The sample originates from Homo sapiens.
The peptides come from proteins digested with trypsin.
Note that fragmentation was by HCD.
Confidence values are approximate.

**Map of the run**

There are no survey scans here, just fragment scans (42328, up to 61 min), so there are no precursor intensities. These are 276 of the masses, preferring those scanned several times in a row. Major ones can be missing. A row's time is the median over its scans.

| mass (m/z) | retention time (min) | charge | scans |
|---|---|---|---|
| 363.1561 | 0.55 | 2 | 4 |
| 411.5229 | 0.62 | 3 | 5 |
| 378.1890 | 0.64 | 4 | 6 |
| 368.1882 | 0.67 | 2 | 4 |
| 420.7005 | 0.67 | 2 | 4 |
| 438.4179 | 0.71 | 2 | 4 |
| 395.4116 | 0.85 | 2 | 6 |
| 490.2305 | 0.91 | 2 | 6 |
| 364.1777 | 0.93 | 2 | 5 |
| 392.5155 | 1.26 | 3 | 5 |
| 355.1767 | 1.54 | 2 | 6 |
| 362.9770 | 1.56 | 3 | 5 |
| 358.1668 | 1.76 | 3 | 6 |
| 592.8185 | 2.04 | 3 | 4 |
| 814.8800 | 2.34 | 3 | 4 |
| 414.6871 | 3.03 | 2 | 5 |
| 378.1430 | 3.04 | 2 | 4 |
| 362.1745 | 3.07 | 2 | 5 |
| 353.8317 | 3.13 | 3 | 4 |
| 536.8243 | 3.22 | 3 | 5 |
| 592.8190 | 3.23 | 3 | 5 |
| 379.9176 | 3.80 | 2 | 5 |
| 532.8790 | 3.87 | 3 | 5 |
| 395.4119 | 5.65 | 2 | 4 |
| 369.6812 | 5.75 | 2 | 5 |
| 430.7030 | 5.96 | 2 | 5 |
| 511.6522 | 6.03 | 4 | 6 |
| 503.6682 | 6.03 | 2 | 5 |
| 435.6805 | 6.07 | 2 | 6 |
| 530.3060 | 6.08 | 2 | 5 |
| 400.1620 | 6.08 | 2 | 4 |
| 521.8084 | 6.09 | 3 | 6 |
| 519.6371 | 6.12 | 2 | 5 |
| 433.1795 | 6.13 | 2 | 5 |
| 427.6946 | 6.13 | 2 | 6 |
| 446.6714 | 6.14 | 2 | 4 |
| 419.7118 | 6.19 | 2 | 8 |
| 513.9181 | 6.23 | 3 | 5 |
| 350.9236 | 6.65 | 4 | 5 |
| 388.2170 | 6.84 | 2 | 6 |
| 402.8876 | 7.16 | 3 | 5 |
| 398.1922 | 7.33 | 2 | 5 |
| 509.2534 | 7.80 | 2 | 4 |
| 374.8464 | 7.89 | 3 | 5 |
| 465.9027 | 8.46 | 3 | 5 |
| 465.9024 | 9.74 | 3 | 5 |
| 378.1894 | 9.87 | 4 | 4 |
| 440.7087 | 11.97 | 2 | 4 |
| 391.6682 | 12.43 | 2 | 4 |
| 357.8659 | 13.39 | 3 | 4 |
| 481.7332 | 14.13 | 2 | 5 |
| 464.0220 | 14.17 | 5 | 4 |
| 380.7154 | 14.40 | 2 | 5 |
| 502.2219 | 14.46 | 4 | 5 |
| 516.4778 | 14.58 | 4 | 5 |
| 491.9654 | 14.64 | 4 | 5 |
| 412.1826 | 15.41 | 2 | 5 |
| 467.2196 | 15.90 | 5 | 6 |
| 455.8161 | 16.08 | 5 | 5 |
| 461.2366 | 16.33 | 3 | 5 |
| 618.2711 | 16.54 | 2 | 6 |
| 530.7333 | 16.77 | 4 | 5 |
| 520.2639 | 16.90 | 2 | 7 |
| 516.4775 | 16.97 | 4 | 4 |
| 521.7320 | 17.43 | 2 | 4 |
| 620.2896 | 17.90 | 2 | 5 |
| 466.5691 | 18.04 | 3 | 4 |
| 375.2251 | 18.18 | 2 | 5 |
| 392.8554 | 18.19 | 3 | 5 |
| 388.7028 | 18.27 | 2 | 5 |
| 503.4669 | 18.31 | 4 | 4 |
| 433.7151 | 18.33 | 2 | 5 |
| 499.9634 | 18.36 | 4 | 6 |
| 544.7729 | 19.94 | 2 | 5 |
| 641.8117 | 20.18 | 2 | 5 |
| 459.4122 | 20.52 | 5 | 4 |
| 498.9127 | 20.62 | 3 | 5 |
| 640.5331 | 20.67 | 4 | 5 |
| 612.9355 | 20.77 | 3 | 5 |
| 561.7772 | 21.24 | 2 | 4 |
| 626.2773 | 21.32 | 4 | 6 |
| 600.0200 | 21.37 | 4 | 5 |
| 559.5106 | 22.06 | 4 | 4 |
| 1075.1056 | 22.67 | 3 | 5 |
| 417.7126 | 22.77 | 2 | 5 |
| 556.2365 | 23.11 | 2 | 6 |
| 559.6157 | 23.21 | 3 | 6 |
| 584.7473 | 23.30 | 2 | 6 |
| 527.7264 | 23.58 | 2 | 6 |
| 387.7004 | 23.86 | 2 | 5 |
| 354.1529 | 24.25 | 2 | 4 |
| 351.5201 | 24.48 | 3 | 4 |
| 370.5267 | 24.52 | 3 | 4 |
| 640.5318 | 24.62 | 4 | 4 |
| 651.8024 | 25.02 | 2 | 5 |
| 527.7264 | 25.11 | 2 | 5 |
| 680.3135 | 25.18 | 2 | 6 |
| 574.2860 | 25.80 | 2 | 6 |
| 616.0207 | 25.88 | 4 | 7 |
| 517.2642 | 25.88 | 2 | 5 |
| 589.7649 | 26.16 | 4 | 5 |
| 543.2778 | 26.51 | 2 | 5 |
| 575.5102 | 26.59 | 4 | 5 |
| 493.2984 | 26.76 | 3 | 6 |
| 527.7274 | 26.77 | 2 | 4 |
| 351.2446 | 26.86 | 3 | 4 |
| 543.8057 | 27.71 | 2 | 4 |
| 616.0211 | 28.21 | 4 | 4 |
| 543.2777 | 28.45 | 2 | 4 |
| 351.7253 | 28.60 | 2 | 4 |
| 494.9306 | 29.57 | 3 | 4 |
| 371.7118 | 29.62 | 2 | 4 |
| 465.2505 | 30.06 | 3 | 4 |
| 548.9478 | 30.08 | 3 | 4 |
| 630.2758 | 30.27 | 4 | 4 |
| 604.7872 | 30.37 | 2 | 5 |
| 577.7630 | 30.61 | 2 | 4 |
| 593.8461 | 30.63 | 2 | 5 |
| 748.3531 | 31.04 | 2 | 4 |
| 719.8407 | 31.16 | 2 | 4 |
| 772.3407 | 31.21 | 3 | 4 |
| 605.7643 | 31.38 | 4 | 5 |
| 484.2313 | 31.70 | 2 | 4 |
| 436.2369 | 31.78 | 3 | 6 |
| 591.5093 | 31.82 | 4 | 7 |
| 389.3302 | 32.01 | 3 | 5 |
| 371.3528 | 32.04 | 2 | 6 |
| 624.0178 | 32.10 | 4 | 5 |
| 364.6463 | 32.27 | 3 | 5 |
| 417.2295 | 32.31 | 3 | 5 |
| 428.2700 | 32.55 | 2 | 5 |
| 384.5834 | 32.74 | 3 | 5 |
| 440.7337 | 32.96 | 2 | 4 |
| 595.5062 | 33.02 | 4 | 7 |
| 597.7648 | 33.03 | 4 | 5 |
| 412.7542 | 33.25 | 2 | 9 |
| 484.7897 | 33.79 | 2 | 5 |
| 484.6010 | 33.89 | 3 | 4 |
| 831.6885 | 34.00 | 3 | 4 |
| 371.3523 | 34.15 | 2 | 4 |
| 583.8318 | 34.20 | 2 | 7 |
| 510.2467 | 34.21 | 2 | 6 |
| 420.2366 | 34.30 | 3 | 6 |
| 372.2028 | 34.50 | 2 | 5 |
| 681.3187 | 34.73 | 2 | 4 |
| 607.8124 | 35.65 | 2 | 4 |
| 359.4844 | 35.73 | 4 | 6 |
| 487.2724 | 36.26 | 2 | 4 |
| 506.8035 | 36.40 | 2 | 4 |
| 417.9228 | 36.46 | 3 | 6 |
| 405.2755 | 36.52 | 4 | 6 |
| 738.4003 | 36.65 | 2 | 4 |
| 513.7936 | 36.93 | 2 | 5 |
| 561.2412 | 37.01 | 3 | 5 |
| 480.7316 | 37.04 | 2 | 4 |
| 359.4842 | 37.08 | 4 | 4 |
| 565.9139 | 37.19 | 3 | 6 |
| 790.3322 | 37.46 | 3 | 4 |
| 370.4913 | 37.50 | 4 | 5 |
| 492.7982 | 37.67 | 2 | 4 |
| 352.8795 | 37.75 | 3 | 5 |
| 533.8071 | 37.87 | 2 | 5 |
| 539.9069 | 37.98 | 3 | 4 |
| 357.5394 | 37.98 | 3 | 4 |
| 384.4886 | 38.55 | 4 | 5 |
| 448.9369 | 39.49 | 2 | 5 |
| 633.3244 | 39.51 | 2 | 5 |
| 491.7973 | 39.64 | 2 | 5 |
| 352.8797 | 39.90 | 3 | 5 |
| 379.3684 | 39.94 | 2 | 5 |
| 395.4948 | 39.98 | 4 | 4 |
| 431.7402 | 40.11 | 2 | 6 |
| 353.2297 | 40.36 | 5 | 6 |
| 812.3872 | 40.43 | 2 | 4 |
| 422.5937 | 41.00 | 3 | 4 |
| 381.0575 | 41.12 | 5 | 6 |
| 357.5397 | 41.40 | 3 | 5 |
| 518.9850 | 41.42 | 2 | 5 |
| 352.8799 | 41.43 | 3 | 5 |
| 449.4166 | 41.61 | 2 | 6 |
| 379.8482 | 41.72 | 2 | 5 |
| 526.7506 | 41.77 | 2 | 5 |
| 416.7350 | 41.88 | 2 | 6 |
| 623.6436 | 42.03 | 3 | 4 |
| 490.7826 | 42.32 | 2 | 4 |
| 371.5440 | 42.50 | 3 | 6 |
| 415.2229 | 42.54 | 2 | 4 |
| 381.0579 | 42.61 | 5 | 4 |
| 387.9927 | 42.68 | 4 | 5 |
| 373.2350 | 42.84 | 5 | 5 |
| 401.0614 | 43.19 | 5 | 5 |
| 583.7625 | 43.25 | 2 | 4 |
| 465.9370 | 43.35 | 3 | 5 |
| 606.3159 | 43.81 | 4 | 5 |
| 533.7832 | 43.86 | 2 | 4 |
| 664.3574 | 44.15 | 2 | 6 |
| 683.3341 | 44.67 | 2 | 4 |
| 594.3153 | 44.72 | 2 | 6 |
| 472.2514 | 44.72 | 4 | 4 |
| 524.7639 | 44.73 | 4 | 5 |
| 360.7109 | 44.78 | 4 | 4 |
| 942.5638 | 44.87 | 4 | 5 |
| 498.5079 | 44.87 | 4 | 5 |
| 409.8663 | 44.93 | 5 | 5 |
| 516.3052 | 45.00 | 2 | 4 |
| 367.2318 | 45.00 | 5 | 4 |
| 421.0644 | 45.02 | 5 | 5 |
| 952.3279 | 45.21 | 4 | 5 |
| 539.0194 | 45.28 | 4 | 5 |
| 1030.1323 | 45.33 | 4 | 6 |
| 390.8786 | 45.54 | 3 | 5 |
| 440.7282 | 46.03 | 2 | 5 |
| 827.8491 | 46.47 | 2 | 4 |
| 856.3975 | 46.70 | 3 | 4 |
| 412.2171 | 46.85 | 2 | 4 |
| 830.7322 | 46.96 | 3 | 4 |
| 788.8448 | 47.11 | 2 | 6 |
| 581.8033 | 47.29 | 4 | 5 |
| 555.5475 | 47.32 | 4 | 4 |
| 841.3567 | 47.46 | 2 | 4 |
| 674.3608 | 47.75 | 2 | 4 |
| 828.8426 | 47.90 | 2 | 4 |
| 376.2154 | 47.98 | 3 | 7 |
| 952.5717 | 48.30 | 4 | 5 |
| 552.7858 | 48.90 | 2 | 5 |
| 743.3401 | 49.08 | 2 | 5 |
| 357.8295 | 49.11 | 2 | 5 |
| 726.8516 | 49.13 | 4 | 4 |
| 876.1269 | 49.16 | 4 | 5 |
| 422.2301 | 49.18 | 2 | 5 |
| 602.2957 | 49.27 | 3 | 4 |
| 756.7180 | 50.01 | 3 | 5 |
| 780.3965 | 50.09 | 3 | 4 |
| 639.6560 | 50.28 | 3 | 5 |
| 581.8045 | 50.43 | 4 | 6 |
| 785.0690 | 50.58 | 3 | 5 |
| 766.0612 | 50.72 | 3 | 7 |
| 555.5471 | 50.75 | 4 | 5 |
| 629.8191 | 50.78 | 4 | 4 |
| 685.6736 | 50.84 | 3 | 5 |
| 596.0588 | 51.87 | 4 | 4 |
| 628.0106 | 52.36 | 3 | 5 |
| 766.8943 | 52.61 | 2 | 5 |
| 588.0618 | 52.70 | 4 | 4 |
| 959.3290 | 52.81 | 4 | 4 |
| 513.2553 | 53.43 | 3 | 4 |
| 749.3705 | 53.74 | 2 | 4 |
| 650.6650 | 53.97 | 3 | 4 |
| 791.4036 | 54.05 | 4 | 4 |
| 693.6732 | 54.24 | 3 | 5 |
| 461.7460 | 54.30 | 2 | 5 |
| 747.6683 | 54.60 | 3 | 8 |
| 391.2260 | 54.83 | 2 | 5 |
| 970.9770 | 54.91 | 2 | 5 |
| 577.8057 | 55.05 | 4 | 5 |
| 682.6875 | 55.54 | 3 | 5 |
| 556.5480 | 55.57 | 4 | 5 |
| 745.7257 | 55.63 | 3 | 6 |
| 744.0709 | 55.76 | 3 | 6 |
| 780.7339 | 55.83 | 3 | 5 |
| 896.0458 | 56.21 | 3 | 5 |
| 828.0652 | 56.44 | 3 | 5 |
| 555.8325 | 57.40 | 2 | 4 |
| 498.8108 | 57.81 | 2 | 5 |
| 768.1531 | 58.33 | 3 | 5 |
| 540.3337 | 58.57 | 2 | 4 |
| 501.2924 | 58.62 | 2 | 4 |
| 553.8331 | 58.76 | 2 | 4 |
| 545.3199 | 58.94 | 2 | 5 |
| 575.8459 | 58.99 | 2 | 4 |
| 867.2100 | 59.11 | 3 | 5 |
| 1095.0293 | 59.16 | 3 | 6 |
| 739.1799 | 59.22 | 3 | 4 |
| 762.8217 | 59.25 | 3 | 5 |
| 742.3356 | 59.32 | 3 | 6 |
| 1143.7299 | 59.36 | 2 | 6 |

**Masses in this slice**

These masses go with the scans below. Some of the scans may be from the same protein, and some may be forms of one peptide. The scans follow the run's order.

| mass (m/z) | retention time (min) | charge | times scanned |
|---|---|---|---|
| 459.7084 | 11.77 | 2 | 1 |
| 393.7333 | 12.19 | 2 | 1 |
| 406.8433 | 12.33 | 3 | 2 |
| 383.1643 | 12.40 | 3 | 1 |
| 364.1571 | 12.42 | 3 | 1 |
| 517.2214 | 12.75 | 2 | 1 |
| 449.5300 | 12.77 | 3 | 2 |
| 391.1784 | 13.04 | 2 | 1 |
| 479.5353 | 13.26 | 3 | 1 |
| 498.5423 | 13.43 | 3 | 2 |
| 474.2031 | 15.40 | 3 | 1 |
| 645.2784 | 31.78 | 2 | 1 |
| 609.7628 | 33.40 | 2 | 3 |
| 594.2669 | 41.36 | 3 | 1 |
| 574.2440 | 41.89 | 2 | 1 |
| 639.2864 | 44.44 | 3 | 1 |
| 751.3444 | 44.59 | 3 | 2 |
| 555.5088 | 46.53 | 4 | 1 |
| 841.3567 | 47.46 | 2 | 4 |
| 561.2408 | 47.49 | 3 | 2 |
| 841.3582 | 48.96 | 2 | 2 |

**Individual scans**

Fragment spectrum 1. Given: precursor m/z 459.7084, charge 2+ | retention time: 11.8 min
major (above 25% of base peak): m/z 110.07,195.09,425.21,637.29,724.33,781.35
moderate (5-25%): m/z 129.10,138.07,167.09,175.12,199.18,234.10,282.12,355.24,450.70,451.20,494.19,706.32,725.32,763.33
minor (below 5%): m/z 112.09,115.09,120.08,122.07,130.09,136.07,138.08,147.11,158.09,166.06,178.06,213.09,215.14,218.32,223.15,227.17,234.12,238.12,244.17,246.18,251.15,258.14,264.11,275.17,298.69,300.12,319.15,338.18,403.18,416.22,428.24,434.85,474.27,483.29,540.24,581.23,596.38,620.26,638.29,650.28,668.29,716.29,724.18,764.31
Best match: HGSPDSYR (almost certain)
From: Adenylosuccinate lyase (ADSL, P30566)
Assigned peaks: 175.12: y(1), 338.18: y(2), 425.21: y(3), 540.24: y(4), 637.29: y(5), 319.15: y(5)(2+), 724.33: y(6), 781.35: y(7), 195.09: b(2), 282.12: b(3), 494.19: b(5), 581.23: b(6), 158.09: y(1)-NH3, 706.32: y(6)-H2O, 763.33: y(7)-H2O, 264.11: b(3)-H2O, 167.09: a(2), 450.70: p-H2O(2+), 451.20: p-NH3(2+), 213.09: PD internal, 300.12: SPD internal, 110.07: immonium H, 112.09: immonium R-NH3, 136.07: immonium Y

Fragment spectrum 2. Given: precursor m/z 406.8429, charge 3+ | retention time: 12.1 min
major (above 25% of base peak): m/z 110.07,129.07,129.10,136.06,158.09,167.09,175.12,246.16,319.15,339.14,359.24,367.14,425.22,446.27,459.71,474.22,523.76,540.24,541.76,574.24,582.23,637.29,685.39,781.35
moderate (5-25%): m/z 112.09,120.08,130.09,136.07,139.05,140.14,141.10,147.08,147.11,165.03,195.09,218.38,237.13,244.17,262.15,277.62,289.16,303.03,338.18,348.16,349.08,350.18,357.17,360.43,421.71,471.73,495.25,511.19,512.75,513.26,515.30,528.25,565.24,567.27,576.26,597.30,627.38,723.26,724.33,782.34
Against scan 1, the neutral mass is about 300.10 Da heavier. The peaks in common include that scan's y(1), y(2), y(3), y(4), y(5), y(5)(2+), y(6) and y(7). Moved by the same mass: that scan's b(3) to 582.23 (b(7) here).
Best match: AGGDHGSPDSYR (almost certain)
From: Adenylosuccinate lyase (ADSL, P30566)
Assigned peaks: 175.12: y(1), 338.18: y(2), 425.22: y(3), 540.24: y(4), 637.29: y(5), 319.15: y(5)(2+), 724.33: y(6), 781.35: y(7), 459.71: y(8)(2+), 574.24: y(11)(2+), 129.07: b(2), 582.23: b(7), 565.24: y(11)-H2O(2+), 158.09: a(3), 167.09: HG-CO internal, 195.09: HG internal, 367.14: GGDH internal, 110.07: immonium H, 112.09: immonium R-NH3, 136.07: immonium Y

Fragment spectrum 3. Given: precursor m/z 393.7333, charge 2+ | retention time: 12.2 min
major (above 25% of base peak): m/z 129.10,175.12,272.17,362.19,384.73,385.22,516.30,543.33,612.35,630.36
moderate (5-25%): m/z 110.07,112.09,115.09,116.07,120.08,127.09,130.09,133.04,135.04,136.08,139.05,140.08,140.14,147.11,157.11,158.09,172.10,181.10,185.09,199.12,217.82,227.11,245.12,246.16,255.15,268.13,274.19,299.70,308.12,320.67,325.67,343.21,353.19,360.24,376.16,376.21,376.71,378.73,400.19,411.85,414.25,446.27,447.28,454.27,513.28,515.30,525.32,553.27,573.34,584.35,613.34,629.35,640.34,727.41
Best match: RSPLASR (almost certain)
From: Adenylosuccinate lyase (ADSL, P30566)
Assigned peaks: 175.12: y(1), 446.27: y(4), 543.33: y(5), 272.17: y(5)(2+), 630.36: y(6), 454.27: b(4), 525.32: b(5), 612.35: b(6), 157.11: y(1)-H2O, 158.09: y(1)-NH3, 245.12: y(2)-NH3, 613.34: y(6)-NH3, 227.11: b(2)-NH3, 584.35: a(6), 384.73: p-H2O(2+), 385.22: p-NH3(2+), 112.09: immonium R-NH3

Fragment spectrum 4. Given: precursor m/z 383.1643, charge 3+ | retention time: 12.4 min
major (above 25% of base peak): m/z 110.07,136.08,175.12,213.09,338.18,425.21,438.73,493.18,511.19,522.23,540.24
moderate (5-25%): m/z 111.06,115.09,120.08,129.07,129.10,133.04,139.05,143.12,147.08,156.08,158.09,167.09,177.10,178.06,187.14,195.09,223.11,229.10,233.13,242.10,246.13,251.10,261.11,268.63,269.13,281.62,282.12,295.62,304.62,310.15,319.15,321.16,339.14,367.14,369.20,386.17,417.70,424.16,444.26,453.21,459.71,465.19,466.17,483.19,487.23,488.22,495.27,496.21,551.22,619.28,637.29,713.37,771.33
Against scan 2, this peptide measures about 71.04 Da lighter. Recurring here: scan 2's y(1), y(2), y(3), y(4), y(5), y(5)(2+) and y(8)(2+). Moved by the same mass: scan 2's b(7) to 511.19 (b(6) here).
Best match: GGDHGSPDSYR (almost certain)
From: Adenylosuccinate lyase (ADSL, P30566)
Assigned peaks: 175.12: y(1), 338.18: y(2), 425.21: y(3), 540.24: y(4), 637.29: y(5), 319.15: y(5)(2+), 459.71: y(8)(2+), 367.14: b(4), 424.16: b(5), 511.19: b(6), 304.62: b(7)(2+), 158.09: y(1)-NH3, 321.16: y(2)-NH3, 522.23: y(4)-H2O, 619.28: y(5)-H2O, 310.15: y(5)-H2O(2+), 493.18: b(6)-H2O, 295.62: b(7)-H2O(2+), 339.14: a(4), 167.09: HG-CO internal, 195.09: HG internal, 213.09: PD internal, 223.11: SY-CO internal, 251.10: SY internal, 282.12: HGS internal, 110.07: immonium H, 136.08: immonium Y

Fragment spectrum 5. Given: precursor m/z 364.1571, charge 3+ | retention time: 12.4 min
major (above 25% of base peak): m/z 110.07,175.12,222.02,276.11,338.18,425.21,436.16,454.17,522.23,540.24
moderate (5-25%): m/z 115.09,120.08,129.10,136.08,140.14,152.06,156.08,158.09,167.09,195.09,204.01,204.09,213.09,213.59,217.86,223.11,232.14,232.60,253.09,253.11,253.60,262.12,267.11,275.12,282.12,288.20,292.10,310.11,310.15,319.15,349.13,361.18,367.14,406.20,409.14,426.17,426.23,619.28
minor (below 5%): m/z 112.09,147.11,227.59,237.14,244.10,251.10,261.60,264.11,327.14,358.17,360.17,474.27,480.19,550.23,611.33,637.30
Relative to scan 4, this peptide measures about 57.02 Da lighter. Shared peaks include scan 4's y(1), y(2), y(3), y(4), y(5) and y(5)(2+). Moved by the same mass, divided by the ion's charge: scan 4's b(5) to 367.14 (b(4) here), b(6) to 454.17 (b(5) here), b(7)(2+) to 276.11 (b(6)(2+) here).
Best match: GDHGSPDSYR (almost certain)
From: Adenylosuccinate lyase (ADSL, P30566)
Assigned peaks: 175.12: y(1), 338.18: y(2), 425.21: y(3), 540.24: y(4), 637.30: y(5), 319.15: y(5)(2+), 367.14: b(4), 454.17: b(5), 227.59: b(5)(2+), 276.11: b(6)(2+), 158.09: y(1)-NH3, 522.23: y(4)-H2O, 619.28: y(5)-H2O, 310.15: y(5)-H2O(2+), 292.10: b(3)-H2O, 349.13: b(4)-H2O, 436.16: b(5)-H2O, 267.11: b(6)-H2O(2+), 282.12: a(3), 426.17: a(5), 167.09: HG-CO internal, 195.09: HG internal, 213.09: PD internal, 223.11: SY-CO internal, 251.10: SY internal, 110.07: immonium H, 112.09: immonium R-NH3, 136.08: immonium Y

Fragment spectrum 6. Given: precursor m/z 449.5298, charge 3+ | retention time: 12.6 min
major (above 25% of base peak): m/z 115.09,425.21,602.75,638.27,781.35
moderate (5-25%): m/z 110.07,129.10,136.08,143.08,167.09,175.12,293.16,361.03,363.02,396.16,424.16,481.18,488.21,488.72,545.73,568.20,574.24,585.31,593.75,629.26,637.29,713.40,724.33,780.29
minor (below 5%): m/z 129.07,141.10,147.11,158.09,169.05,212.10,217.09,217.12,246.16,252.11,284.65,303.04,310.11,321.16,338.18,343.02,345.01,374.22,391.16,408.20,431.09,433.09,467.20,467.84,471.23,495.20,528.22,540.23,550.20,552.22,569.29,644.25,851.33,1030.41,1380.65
Against scan 2, this peptide measures about 128.06 Da heavier. Shared peaks include that scan's y(1), y(2), y(3), y(5), y(6) and y(7). Shifted by that mass, divided by the ion's charge: scan 2's y(11)(2+) to 638.27 (y(12)(2+) here).
Best match: AAGGDH[Carbamidomethyl]GSPDSYR (more likely than not)
From: Adenylosuccinate lyase (ADSL, P30566), if the peptide is right
Assigned peaks: 175.12: y(1), 338.18: y(2), 425.21: y(3), 637.29: y(5), 724.33: y(6), 781.35: y(7), 545.73: y(9)(2+), 574.24: y(10)(2+), 602.75: y(11)(2+), 638.27: y(12)(2+), 143.08: b(2), 158.09: y(1)-NH3, 321.16: y(2)-NH3, 593.75: y(11)-H2O(2+), 629.26: y(12)-H2O(2+), 115.09: a(2), 129.07: AG internal, 252.11: H[Carbamidomethyl]G internal, 424.16: GGDH[Carbamidomethyl] internal, 110.07: immonium H, 136.08: immonium Y

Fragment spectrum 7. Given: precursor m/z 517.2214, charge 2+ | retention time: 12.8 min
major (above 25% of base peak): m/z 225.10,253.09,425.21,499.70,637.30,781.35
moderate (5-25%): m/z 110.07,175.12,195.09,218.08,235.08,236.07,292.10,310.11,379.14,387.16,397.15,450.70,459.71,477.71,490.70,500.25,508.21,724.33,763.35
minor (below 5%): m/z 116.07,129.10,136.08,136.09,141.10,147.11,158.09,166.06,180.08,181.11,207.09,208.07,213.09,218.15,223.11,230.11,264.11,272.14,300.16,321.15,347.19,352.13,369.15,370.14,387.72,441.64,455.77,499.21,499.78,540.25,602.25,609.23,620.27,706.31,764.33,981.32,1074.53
Compared with scan 5, this peptide measures about 57.02 Da lighter. The peaks in common include that scan's y(1), y(3) and y(5). Shifted by that mass: scan 5's b(4) to 310.11 (b(3) here), b(5) to 397.15 (b(4) here).
Best match: DHGSPDSYR (almost certain)
From: Adenylosuccinate lyase (ADSL, P30566)
Assigned peaks: 175.12: y(1), 425.21: y(3), 637.30: y(5), 724.33: y(6), 781.35: y(7), 459.71: y(8)(2+), 253.09: b(2), 310.11: b(3), 397.15: b(4), 609.23: b(6), 158.09: y(1)-NH3, 321.15: y(2)-NH3, 620.27: y(5)-NH3, 706.31: y(6)-H2O, 764.33: y(7)-NH3, 450.70: y(8)-H2O(2+), 235.08: b(2)-H2O, 292.10: b(3)-H2O, 379.14: b(4)-H2O, 225.10: a(2), 369.15: a(4), 508.21: p-H2O(2+), 195.09: HG internal, 213.09: PD internal, 110.07: immonium H, 136.08: immonium Y

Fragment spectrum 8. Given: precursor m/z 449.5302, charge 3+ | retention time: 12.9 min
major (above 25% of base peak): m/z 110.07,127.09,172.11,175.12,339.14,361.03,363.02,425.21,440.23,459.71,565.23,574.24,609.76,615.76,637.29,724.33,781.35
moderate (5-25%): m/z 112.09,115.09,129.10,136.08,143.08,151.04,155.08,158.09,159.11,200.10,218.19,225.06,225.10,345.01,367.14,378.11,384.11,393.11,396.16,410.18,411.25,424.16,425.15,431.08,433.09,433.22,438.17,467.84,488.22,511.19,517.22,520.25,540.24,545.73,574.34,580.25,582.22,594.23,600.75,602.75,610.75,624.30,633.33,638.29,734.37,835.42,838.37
Compared with scan 2, this peptide measures about 128.06 Da heavier. The peaks in common include scan 2's y(1), y(3), y(4), y(5), y(6), y(7), y(8)(2+) and y(11)(2+).
Best match: [Carbamidomethyl]-AAGGDHGSPDSYR (more likely than not)
From: Adenylosuccinate lyase (ADSL, P30566), if the peptide is right
Assigned peaks: 175.12: y(1), 425.21: y(3), 540.24: y(4), 637.29: y(5), 724.33: y(6), 781.35: y(7), 459.71: y(8)(2+), 517.22: y(9)(2+), 545.73: y(10)(2+), 574.24: y(11)(2+), 609.76: y(12)(2+), 200.10: b(2), 158.09: y(1)-NH3, 565.23: y(11)-H2O(2+), 600.75: y(12)-H2O(2+), 172.11: a(2), 367.14: GGDH internal, 110.07: immonium H, 112.09: immonium R-NH3, 136.08: immonium Y

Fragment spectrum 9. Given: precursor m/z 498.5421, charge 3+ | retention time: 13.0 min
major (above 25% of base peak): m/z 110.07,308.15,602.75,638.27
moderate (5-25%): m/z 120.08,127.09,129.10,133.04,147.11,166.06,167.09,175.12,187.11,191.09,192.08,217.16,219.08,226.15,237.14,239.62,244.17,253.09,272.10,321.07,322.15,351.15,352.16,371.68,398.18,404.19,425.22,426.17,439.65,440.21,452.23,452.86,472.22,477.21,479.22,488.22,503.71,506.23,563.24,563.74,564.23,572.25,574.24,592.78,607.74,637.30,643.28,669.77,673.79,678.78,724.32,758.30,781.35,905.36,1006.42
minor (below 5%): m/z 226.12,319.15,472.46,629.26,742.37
Relative to scan 2, this peptide measures about 275.10 Da heavier. Shared peaks include scan 2's y(1), y(3), y(5), y(5)(2+), y(6) and y(7).
Best match: M[Oxidation]AAGGDH[Carbamidomethyl]GSPDSYR (highly likely)
From: Adenylosuccinate lyase (ADSL, P30566)
Assigned peaks: 175.12: y(1), 425.22: y(3), 637.30: y(5), 319.15: y(5)(2+), 724.32: y(6), 781.35: y(7), 488.22: y(8)(2+), 574.24: y(10)(2+), 602.75: y(11)(2+), 638.27: y(12)(2+), 673.79: y(13)(2+), 219.08: b(2), 479.22: y(8)-H2O(2+), 629.26: y(12)-H2O(2+), 226.12: b(3)-CH4SO, 272.10: b(3)-H2O, 191.09: a(2), 110.07: immonium H

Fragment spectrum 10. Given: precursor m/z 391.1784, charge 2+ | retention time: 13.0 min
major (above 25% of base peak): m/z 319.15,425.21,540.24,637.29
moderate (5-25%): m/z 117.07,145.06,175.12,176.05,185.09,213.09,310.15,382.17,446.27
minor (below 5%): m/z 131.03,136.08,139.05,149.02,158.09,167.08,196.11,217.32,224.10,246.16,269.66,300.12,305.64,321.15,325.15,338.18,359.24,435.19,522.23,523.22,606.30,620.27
Relative to scan 1, this peptide measures about 137.06 Da lighter. The peaks in common include that scan's y(1), y(2), y(3), y(4), y(5) and y(5)(2+). Shifted by that mass: that scan's b(3) to 145.06 (b(2) here).
Best match: GSPDSYR (almost certain)
From: Adenylosuccinate lyase (ADSL, P30566)
Assigned peaks: 175.12: y(1), 338.18: y(2), 425.21: y(3), 540.24: y(4), 637.29: y(5), 319.15: y(5)(2+), 145.06: b(2), 158.09: y(1)-NH3, 321.15: y(2)-NH3, 522.23: y(4)-H2O, 523.22: y(4)-NH3, 620.27: y(5)-NH3, 310.15: y(5)-H2O(2+), 224.10: b(3)-H2O, 117.07: a(2), 382.17: p-H2O(2+), 167.08: SP-H2O internal, 185.09: SP internal, 213.09: PD internal, 300.12: SPD internal, 136.08: immonium Y

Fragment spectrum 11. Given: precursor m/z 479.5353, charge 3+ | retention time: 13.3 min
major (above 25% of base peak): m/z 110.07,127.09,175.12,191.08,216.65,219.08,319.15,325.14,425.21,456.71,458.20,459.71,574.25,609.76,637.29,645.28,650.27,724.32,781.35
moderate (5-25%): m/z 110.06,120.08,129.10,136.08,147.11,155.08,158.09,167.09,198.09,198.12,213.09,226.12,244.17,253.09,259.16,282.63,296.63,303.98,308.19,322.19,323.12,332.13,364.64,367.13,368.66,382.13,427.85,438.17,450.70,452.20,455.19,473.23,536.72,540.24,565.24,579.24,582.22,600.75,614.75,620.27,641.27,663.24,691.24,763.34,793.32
Against scan 9, the neutral mass is about 57.02 Da lighter. Recurring here: that scan's b(2), y(1), y(3), y(5), y(5)(2+), y(6) and y(7). Moved by the same mass, divided by the ion's charge: scan 9's y(8)(2+) to 459.71, y(11)(2+) to 574.25, y(12)(2+) to 609.76, y(13)(2+) to 645.28.
Best match: M[Oxidation]AAGGDHGSPDSYR (almost certain)
From: Adenylosuccinate lyase (ADSL, P30566)
Assigned peaks: 175.12: y(1), 425.21: y(3), 540.24: y(4), 637.29: y(5), 319.15: y(5)(2+), 724.32: y(6), 781.35: y(7), 459.71: y(8)(2+), 574.25: y(11)(2+), 609.76: y(12)(2+), 645.28: y(13)(2+), 219.08: b(2), 158.09: y(1)-NH3, 620.27: y(5)-NH3, 763.34: y(7)-H2O, 450.70: y(8)-H2O(2+), 536.72: y(10)-H2O(2+), 565.24: y(11)-H2O(2+), 600.75: y(12)-H2O(2+), 155.08: b(2)-CH4SO, 226.12: b(3)-CH4SO, 455.19: b(6)-CH4SO, 191.08: a(2), 458.20: p-CH4SO(3+), 213.09: PD internal, 253.09: DH internal, 367.13: GGDH internal, 110.07: immonium H, 136.08: immonium Y

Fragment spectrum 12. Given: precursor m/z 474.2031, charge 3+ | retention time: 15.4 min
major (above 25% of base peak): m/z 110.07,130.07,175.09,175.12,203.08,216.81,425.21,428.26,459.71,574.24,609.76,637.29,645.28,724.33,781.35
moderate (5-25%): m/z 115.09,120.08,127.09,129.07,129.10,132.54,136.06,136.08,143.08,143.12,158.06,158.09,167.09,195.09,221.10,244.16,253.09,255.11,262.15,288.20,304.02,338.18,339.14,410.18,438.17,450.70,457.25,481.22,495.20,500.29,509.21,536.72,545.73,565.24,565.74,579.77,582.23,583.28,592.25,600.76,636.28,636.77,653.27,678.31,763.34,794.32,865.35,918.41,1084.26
Compared with scan 11, this peptide measures about 16.00 Da lighter. Recurring here: scan 11's y(3), y(5), y(6), y(7), y(8)(2+), y(11)(2+), y(12)(2+) and y(13)(2+). Moved by the same mass: scan 11's b(2) to 203.08.
Best match: MAAGGDHGSPDSYR (almost certain)
From: Adenylosuccinate lyase (ADSL, P30566)
Assigned peaks: 175.12: y(1), 338.18: y(2), 425.21: y(3), 637.29: y(5), 724.33: y(6), 781.35: y(7), 918.41: y(8), 459.71: y(8)(2+), 545.73: y(10)(2+), 574.24: y(11)(2+), 609.76: y(12)(2+), 645.28: y(13)(2+), 203.08: b(2), 158.09: y(1)-NH3, 763.34: y(7)-H2O, 450.70: y(8)-H2O(2+), 536.72: y(10)-H2O(2+), 565.24: y(11)-H2O(2+), 600.76: y(12)-H2O(2+), 636.28: y(13)-H2O(2+), 175.09: a(2), 115.09: AA-CO internal, 129.07: AG internal, 143.08: AA internal, 167.09: HG-CO internal, 195.09: HG internal, 253.09: DH internal, 110.07: immonium H, 136.08: immonium Y, 565.74: y(11)-H2O(2+)+i, 636.77: y(13)-H2O(2+)+i

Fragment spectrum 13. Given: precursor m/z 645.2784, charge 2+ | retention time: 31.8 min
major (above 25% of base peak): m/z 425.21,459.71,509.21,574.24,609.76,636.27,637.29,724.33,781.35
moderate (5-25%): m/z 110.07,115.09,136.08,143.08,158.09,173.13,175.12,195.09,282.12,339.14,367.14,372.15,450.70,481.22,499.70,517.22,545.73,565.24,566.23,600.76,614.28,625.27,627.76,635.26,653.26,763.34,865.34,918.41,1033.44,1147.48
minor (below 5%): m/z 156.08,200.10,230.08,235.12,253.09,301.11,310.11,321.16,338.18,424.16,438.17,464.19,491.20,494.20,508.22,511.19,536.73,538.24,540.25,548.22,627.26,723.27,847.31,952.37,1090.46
Compared with scan 2, the neutral mass is about 71.04 Da heavier. The peaks in common include scan 2's y(2), y(3), y(4), y(5), y(6), y(7), y(8)(2+) and y(11)(2+). Shifted by that mass: that scan's b(2) to 200.10 (b(3) here), b(7) to 653.26 (b(8) here).
Best match: AAGGDHGSPDSYR (almost certain)
From: Adenylosuccinate lyase (ADSL, P30566)
Assigned peaks: 175.12: y(1), 338.18: y(2), 425.21: y(3), 540.25: y(4), 637.29: y(5), 724.33: y(6), 781.35: y(7), 918.41: y(8), 459.71: y(8)(2+), 1033.44: y(9), 517.22: y(9)(2+), 1090.46: y(10), 545.73: y(10)(2+), 1147.48: y(11), 574.24: y(11)(2+), 609.76: y(12)(2+), 143.08: b(2), 200.10: b(3), 372.15: b(5), 509.21: b(6), 566.23: b(7), 653.26: b(8), 865.34: b(10), 952.37: b(11), 158.09: y(1)-NH3, 321.16: y(2)-NH3, 763.34: y(7)-H2O, 450.70: y(8)-H2O(2+), 508.22: y(9)-H2O(2+), 536.73: y(10)-H2O(2+), 565.24: y(11)-H2O(2+), 600.76: y(12)-H2O(2+), 491.20: b(6)-H2O, 548.22: b(7)-H2O, 635.26: b(8)-H2O, 115.09: a(2), 481.22: a(6), 538.24: a(7), 625.27: a(8), 636.27: p-H2O(2+), 195.09: HG internal, 230.08: GGD internal, 253.09: DH internal, 282.12: HGS internal, 301.11: AGGD internal, 310.11: GDH internal, 367.14: GGDH internal, 110.07: immonium H, 136.08: immonium Y

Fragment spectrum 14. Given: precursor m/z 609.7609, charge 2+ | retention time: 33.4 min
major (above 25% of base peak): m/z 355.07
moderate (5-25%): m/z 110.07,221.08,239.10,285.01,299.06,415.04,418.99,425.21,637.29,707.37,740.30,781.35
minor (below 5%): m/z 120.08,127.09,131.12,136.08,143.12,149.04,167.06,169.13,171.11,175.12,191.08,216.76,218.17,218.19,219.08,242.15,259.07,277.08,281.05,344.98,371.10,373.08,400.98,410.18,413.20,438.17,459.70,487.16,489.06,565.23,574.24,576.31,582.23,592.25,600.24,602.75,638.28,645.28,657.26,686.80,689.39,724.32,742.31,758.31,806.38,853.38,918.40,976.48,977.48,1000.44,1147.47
Same neutral mass as scan 2, in a different charge state, but 21 min later. Shared peaks include that scan's b(7), y(1), y(3), y(5), y(6), y(7), y(8)(2+) and y(11)(2+).
Best match: AGGDHGSPDSYR (almost certain)
From: Adenylosuccinate lyase (ADSL, P30566)
Assigned peaks: 175.12: y(1), 425.21: y(3), 637.29: y(5), 724.32: y(6), 781.35: y(7), 918.40: y(8), 459.70: y(8)(2+), 1147.47: y(11), 574.24: y(11)(2+), 438.17: b(5), 582.23: b(7), 565.23: y(11)-H2O(2+), 239.10: b(6)-H2O(2+), 410.18: a(5), 110.07: immonium H, 136.08: immonium Y

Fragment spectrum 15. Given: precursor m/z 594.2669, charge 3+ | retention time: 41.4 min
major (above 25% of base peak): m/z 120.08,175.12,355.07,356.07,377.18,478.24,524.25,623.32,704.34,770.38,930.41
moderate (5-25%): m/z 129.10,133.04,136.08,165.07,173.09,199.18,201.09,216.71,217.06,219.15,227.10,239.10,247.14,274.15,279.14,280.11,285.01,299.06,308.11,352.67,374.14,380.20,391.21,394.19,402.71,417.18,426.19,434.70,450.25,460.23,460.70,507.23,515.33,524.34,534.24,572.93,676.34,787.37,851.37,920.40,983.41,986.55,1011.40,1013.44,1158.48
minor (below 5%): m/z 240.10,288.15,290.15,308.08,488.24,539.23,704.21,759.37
Best match: RYASPEM[Oxidation]C[Carbamidomethyl]FVFSDR (almost certain)
From: Adenylosuccinate lyase (ADSL, P30566)
Assigned peaks: 175.12: y(1), 290.15: y(2), 377.18: y(3), 524.25: y(4), 623.32: y(5), 770.38: y(6), 930.41: y(7), 539.23: y(8)(2+), 391.21: b(3), 478.24: b(4), 288.15: b(5)(2+), 704.34: b(6), 352.67: b(6)(2+), 851.37: b(7), 426.19: b(7)(2+), 1011.40: b(8), 1158.48: b(9), 507.23: y(8)-CH4SO(2+), 460.23: b(4)-H2O, 787.37: b(7)-CH4SO, 417.18: b(7)-H2O(2+), 450.25: a(4), 676.34: a(6), 983.41: a(8), 572.93: p-CH4SO(3+), 219.15: FV-CO internal, 227.10: PE internal, 247.14: FV internal, 280.11: C[Carbamidomethyl]F-CO internal, 308.08: M[Oxidation]C[Carbamidomethyl] internal, 308.11: C[Carbamidomethyl]F internal, 374.14: PEM[Oxidation] internal, 120.08: immonium F, 133.04: immonium C(cam), 136.08: immonium Y

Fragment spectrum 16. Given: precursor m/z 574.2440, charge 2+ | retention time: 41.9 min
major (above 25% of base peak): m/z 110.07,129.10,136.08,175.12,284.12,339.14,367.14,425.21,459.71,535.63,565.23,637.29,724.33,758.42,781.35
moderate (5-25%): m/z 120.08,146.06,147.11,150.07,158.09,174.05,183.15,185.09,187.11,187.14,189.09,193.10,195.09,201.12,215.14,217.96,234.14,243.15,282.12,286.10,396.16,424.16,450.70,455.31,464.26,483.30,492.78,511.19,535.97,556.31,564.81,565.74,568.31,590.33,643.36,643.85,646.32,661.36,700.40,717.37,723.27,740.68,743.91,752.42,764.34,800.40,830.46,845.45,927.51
The same neutral mass as scan 4, in a different charge state, but 29 min later. Recurring here: scan 4's b(4), b(5), b(6), y(1), y(3), y(5) and y(8)(2+).
Best match: GGDHGSPDSYR (almost certain)
From: Adenylosuccinate lyase (ADSL, P30566)
Assigned peaks: 175.12: y(1), 425.21: y(3), 637.29: y(5), 724.33: y(6), 781.35: y(7), 459.71: y(8)(2+), 367.14: b(4), 424.16: b(5), 511.19: b(6), 723.27: b(8), 158.09: y(1)-NH3, 450.70: y(8)-H2O(2+), 339.14: a(4), 396.16: a(5), 185.09: SP internal, 195.09: HG internal, 110.07: immonium H, 136.08: immonium Y

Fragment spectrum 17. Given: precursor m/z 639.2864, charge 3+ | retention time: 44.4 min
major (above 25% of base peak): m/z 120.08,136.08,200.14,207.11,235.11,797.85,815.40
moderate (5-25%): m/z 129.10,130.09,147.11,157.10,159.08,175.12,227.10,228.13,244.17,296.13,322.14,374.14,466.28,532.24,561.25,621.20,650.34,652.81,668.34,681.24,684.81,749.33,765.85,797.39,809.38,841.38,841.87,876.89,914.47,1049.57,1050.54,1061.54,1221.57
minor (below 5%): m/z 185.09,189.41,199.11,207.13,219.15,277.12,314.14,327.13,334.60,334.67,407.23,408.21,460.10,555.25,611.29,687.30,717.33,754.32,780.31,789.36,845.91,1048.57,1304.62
Best match: YASPEM[Oxidation]C[Carbamidomethyl]FVFSDRYK (almost certain)
From: Adenylosuccinate lyase (ADSL, P30566)
Assigned peaks: 147.11: y(1), 466.28: y(3), 668.34: y(5), 334.67: y(5)(2+), 815.40: y(6), 408.21: y(6)(2+), 914.47: y(7), 1061.54: y(8), 1221.57: y(9), 611.29: y(9)(2+), 684.81: y(10)(2+), 749.33: y(11)(2+), 797.85: y(12)(2+), 532.24: y(12)(3+), 841.38: y(13)(2+), 561.25: y(13)(3+), 876.89: y(14)(2+), 235.11: b(2), 322.14: b(3), 129.10: y(1)-H2O, 130.09: y(1)-NH3, 650.34: y(5)-H2O, 797.39: y(6)-H2O, 1304.62: y(10)-CH4SO, 652.81: y(10)-CH4SO(2+), 717.33: y(11)-CH4SO(2+), 789.36: y(12)-NH3(2+), 809.38: y(13)-CH4SO(2+), 207.11: a(2), 157.10: SP-CO internal, 159.08: AS internal, 185.09: SP internal, 199.11: PE-CO internal, 227.10: PE internal, 296.13: SPE-H2O internal, 314.14: SPE internal, 374.14: PEM[Oxidation] internal, 681.24: PEM[Oxidation]C[Carbamidomethyl]F internal, 120.08: immonium F, 136.08: immonium Y, 841.87: y(13)(2+)+i

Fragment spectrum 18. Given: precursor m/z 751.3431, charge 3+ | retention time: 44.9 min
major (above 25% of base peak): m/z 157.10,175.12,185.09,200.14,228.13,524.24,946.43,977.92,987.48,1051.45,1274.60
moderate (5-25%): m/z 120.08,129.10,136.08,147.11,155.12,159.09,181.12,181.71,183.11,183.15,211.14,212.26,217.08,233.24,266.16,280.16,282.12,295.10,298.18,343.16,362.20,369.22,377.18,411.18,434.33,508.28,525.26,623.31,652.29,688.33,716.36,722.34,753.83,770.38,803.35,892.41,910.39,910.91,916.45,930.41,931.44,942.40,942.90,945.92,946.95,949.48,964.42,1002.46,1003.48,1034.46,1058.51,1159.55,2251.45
Against scan 15, this peptide measures about 471.23 Da heavier. Recurring here: scan 15's y(1), y(3), y(4), y(5), y(6) and y(7).
Best match: SPLASRYASPEM[Dioxidation]C[Carbamidomethyl]FVFSDR (highly likely)
From: Adenylosuccinate lyase (ADSL, P30566)
Assigned peaks: 175.12: y(1), 377.18: y(3), 524.24: y(4), 623.31: y(5), 770.38: y(6), 930.41: y(7), 942.40: y(15)(2+), 977.92: y(16)(2+), 1034.46: y(17)(2+), 185.09: b(2), 298.18: b(3), 280.16: b(3)-H2O, 916.45: b(9)-NH3, 157.10: a(2), 120.08: immonium F, 136.08: immonium Y, 942.90: y(15)(2+)+i

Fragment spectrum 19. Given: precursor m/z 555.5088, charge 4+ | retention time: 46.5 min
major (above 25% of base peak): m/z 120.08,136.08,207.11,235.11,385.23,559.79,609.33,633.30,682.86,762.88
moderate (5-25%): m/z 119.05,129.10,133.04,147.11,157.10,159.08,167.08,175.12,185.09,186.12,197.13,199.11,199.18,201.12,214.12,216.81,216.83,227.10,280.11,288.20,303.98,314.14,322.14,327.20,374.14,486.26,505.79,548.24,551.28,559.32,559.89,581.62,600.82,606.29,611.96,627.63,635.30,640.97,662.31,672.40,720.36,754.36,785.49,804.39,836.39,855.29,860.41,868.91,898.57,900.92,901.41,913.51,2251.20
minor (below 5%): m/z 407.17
Compared with scan 17, the neutral mass is about 303.17 Da heavier. Shared peaks include scan 17's b(2) and b(3). Shifted by that mass, divided by the ion's charge: that scan's y(5)(2+) to 486.26 (y(7)(2+) here), y(6)(2+) to 559.79 (y(8)(2+) here), y(9)(2+) to 762.88 (y(11)(2+) here), y(10)(2+) to 836.39 (y(12)(2+) here), y(11)(2+) to 900.92 (y(13)(2+) here).
Best match: YASPEM[Oxidation]C[Carbamidomethyl]FVFSDRYKFR (almost certain)
From: Adenylosuccinate lyase (ADSL, P30566)
Assigned peaks: 175.12: y(1), 385.23: y(5)(2+), 486.26: y(7)(2+), 559.79: y(8)(2+), 609.33: y(9)(2+), 682.86: y(10)(2+), 762.88: y(11)(2+), 836.39: y(12)(2+), 900.92: y(13)(2+), 633.30: y(14)(3+), 662.31: y(15)(3+), 235.11: b(2), 322.14: b(3), 548.24: b(5), 551.28: y(8)-NH3(2+), 600.82: y(9)-NH3(2+), 754.36: y(11)-NH3(2+), 804.39: y(12)-CH4SO(2+), 868.91: y(13)-CH4SO(2+), 207.11: a(2), 157.10: SP-CO internal, 159.08: AS internal, 167.08: SP-H2O internal, 185.09: SP internal, 199.11: PE-CO internal, 227.10: PE internal, 314.14: SPE internal, 374.14: PEM[Oxidation] internal, 407.17: C[Carbamidomethyl]FV internal, 120.08: immonium F, 133.04: immonium C(cam), 136.08: immonium Y
Probably co-isolated: NVLIIGAGGVAK/2 at m/z 556.35, with 147.11: y(1), 214.12: b(2), 327.20: b(3), 559.32: y(7), 672.40: y(8), 785.49: y(9), 898.57: y(10)

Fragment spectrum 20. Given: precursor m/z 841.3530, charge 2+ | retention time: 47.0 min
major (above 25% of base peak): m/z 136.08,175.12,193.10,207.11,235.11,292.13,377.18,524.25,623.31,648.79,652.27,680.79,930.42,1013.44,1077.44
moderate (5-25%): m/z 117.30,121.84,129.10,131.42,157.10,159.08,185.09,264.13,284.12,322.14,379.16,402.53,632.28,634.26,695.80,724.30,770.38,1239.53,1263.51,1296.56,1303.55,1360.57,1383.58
Compared with scan 15, this peptide measures about 99.09 Da lighter. Shared peaks include that scan's y(1), y(3), y(4), y(5), y(6) and y(7).
Best match: YASPE[Carbamidomethyl]M[Oxidation]C[Carbamidomethyl]FVFSDR (more likely than not)
From: Adenylosuccinate lyase (ADSL, P30566), if the peptide is right
Assigned peaks: 175.12: y(1), 377.18: y(3), 524.25: y(4), 623.31: y(5), 770.38: y(6), 930.42: y(7), 1077.44: y(8), 1263.51: y(9), 1360.57: y(10), 680.79: y(10)(2+), 724.30: y(11)(2+), 235.11: b(2), 322.14: b(3), 1013.44: y(8)-CH4SO, 648.79: y(10)-CH4SO(2+), 207.11: a(2), 157.10: SP-CO internal, 159.08: AS internal, 185.09: SP internal, 284.12: PE[Carbamidomethyl] internal, 136.08: immonium Y

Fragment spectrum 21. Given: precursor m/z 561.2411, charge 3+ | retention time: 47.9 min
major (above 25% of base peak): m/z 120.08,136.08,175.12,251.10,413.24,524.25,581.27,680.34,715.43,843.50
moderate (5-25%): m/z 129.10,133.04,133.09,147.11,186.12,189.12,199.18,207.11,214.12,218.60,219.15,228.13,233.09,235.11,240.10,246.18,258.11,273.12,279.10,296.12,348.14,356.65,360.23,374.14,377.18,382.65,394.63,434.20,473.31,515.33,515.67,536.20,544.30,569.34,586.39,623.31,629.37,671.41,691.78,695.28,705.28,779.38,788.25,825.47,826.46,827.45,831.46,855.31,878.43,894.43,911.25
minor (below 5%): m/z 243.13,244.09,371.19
Compared with scan 17, the neutral mass is about 234.14 Da lighter. Recurring here: that scan's b(2). Shifted by that mass: scan 17's y(5) to 434.20 (y(3) here), y(6) to 581.27 (y(4) here), y(7) to 680.34 (y(5) here).
Best match: YASPEM[Oxidation]C[Carbamidomethyl]FVFSD[Carbamidomethyl]R (about even)
From: Adenylosuccinate lyase (ADSL, P30566), if the peptide is right
Assigned peaks: 175.12: y(1), 434.20: y(3), 581.27: y(4), 680.34: y(5), 235.11: b(2), 695.28: b(6), 855.31: b(7), 207.11: a(2), 374.14: PEM[Oxidation] internal, 120.08: immonium F, 133.04: immonium C(cam), 136.08: immonium Y

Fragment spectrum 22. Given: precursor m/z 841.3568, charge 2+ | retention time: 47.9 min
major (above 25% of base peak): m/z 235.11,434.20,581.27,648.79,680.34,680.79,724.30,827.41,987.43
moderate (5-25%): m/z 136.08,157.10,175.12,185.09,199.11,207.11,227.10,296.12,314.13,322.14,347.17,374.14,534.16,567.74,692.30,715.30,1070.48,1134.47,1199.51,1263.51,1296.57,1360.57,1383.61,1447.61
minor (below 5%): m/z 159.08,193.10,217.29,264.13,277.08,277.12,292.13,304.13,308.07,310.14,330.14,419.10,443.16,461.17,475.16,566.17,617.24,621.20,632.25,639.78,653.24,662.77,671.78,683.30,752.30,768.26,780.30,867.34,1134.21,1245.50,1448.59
Relative to scan 17, the neutral mass is about 234.14 Da lighter. The peaks in common include that scan's b(2) and b(3). Shifted by that mass: scan 17's y(5) to 434.20 (y(3) here), y(6) to 581.27 (y(4) here), y(7) to 680.34 (y(5) here), y(8) to 827.41 (y(6) here), y(9) to 987.43 (y(7) here).
Best match: YASPEM[Oxidation]C[Carbamidomethyl]FVFSD[Carbamidomethyl]R (highly likely)
From: Adenylosuccinate lyase (ADSL, P30566)
Assigned peaks: 175.12: y(1), 347.17: y(2), 434.20: y(3), 581.27: y(4), 680.34: y(5), 827.41: y(6), 987.43: y(7), 1134.47: y(8), 567.74: y(8)(2+), 1263.51: y(9), 1360.57: y(10), 680.79: y(10)(2+), 1447.61: y(11), 724.30: y(11)(2+), 235.11: b(2), 322.14: b(3), 330.14: y(2)-NH3, 1070.48: y(8)-CH4SO, 1199.51: y(9)-CH4SO, 1245.50: y(9)-H2O, 1296.57: y(10)-CH4SO, 648.79: y(10)-CH4SO(2+), 671.78: y(10)-H2O(2+), 1383.61: y(11)-CH4SO, 692.30: y(11)-CH4SO(2+), 715.30: y(11)-H2O(2+), 304.13: b(3)-H2O, 207.11: a(2), 157.10: SP-CO internal, 159.08: AS internal, 185.09: SP internal, 199.11: PE-CO internal, 227.10: PE internal, 277.08: EM[Oxidation] internal, 296.12: SPE-H2O internal, 308.07: M[Oxidation]C[Carbamidomethyl] internal, 314.13: SPE internal, 374.14: PEM[Oxidation] internal, 461.17: SPEM[Oxidation] internal, 534.16: PEM[Oxidation]C[Carbamidomethyl] internal, 136.08: immonium Y

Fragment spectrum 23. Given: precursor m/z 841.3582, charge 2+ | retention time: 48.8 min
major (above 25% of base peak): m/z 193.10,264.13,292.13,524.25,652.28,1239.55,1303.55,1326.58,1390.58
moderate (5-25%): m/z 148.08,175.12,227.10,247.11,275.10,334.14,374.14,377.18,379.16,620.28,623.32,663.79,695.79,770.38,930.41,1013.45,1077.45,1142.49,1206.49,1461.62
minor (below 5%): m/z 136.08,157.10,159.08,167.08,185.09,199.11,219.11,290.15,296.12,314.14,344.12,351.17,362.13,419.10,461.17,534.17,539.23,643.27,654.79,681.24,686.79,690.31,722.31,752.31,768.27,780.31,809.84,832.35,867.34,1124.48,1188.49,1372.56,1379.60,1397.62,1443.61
Compared with scan 15, the neutral mass is about 99.08 Da lighter. The peaks in common include scan 15's y(1), y(2), y(3), y(4), y(5), y(6), y(7) and y(8)(2+). Shifted by that mass: that scan's b(3) to 292.13 (b(2) here), b(4) to 379.16 (b(3) here).
Best match: [Carbamidomethyl]-YASPEM[Oxidation]C[Carbamidomethyl]FVFSDR (more likely than not)
From: Adenylosuccinate lyase (ADSL, P30566), if the peptide is right
Assigned peaks: 175.12: y(1), 290.15: y(2), 377.18: y(3), 524.25: y(4), 623.32: y(5), 770.38: y(6), 930.41: y(7), 1077.45: y(8), 539.23: y(8)(2+), 1206.49: y(9), 1303.55: y(10), 652.28: y(10)(2+), 1390.58: y(11), 695.79: y(11)(2+), 1461.62: y(12), 292.13: b(2), 379.16: b(3), 1013.45: y(8)-CH4SO, 1142.49: y(9)-CH4SO, 1239.55: y(10)-CH4SO, 620.28: y(10)-CH4SO(2+), 643.27: y(10)-H2O(2+), 1326.58: y(11)-CH4SO, 1372.56: y(11)-H2O, 663.79: y(11)-CH4SO(2+), 686.79: y(11)-H2O(2+), 1397.62: y(12)-CH4SO, 1443.61: y(12)-H2O, 722.31: y(12)-H2O(2+), 193.10: a(1), 264.13: a(2), 351.17: a(3), 832.35: p-H2O(2+), 157.10: SP-CO internal, 159.08: AS internal, 167.08: SP-H2O internal, 185.09: SP internal, 199.11: PE-CO internal, 227.10: PE internal, 296.12: SPE-H2O internal, 314.14: SPE internal, 374.14: PEM[Oxidation] internal, 461.17: SPEM[Oxidation] internal, 534.17: PEM[Oxidation]C[Carbamidomethyl] internal, 681.24: PEM[Oxidation]C[Carbamidomethyl]F internal, 780.31: PEM[Oxidation]C[Carbamidomethyl]FV internal, 136.08: immonium Y

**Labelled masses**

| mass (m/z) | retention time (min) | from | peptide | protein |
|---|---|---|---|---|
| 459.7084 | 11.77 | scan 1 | HGSPDSYR | ADSL |
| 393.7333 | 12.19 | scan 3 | RSPLASR | ADSL |
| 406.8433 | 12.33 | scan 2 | AGGDHGSPDSYR | ADSL |
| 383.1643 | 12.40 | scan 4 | GGDHGSPDSYR | ADSL |
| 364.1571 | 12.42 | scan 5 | GDHGSPDSYR | ADSL |
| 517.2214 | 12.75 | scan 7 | DHGSPDSYR | ADSL |
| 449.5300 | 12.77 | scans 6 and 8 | AAGGDH[Carbamidomethyl]GSPDSYR (uncertain) | ADSL, if the peptide is right |
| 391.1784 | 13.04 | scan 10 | GSPDSYR | ADSL |
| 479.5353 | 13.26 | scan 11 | M[Oxidation]AAGGDHGSPDSYR | ADSL |
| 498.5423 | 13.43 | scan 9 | M[Oxidation]AAGGDH[Carbamidomethyl]GSPDSYR | ADSL |
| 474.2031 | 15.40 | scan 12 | MAAGGDHGSPDSYR | ADSL |
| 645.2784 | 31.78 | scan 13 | AAGGDHGSPDSYR | ADSL |
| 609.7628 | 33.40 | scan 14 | AGGDHGSPDSYR | ADSL |
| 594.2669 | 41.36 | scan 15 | RYASPEM[Oxidation]C[Carbamidomethyl]FVFSDR | ADSL |
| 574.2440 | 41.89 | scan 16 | GGDHGSPDSYR | ADSL |
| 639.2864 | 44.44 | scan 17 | YASPEM[Oxidation]C[Carbamidomethyl]FVFSDRYK | ADSL |
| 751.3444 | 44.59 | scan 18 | SPLASRYASPEM[Dioxidation]C[Carbamidomethyl]FVFSDR | ADSL |
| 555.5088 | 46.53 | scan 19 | YASPEM[Oxidation]C[Carbamidomethyl]FVFSDRYKFR | ADSL |
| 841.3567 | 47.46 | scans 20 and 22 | YASPEM[Oxidation]C[Carbamidomethyl]FVFSD[Carbamidomethyl]R | ADSL |
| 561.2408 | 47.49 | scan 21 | YASPEM[Oxidation]C[Carbamidomethyl]FVFSD[Carbamidomethyl]R (uncertain) | ADSL, if the peptide is right |
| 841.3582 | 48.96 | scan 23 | [Carbamidomethyl]-YASPEM[Oxidation]C[Carbamidomethyl]FVFSDR (uncertain) | ADSL, if the peptide is right |

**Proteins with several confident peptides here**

- Scans 1, 2, 3, 4, 5, 7, 9, 10, 11, 12, 13, 14, 15, 16, 17, 18, 19 and 22: 14 peptides of Adenylosuccinate lyase (ADSL, P30566). These scans cover residues 1-37 of its 484 residues. Scans 6, 8, 20, 21 and 23 may belong here too.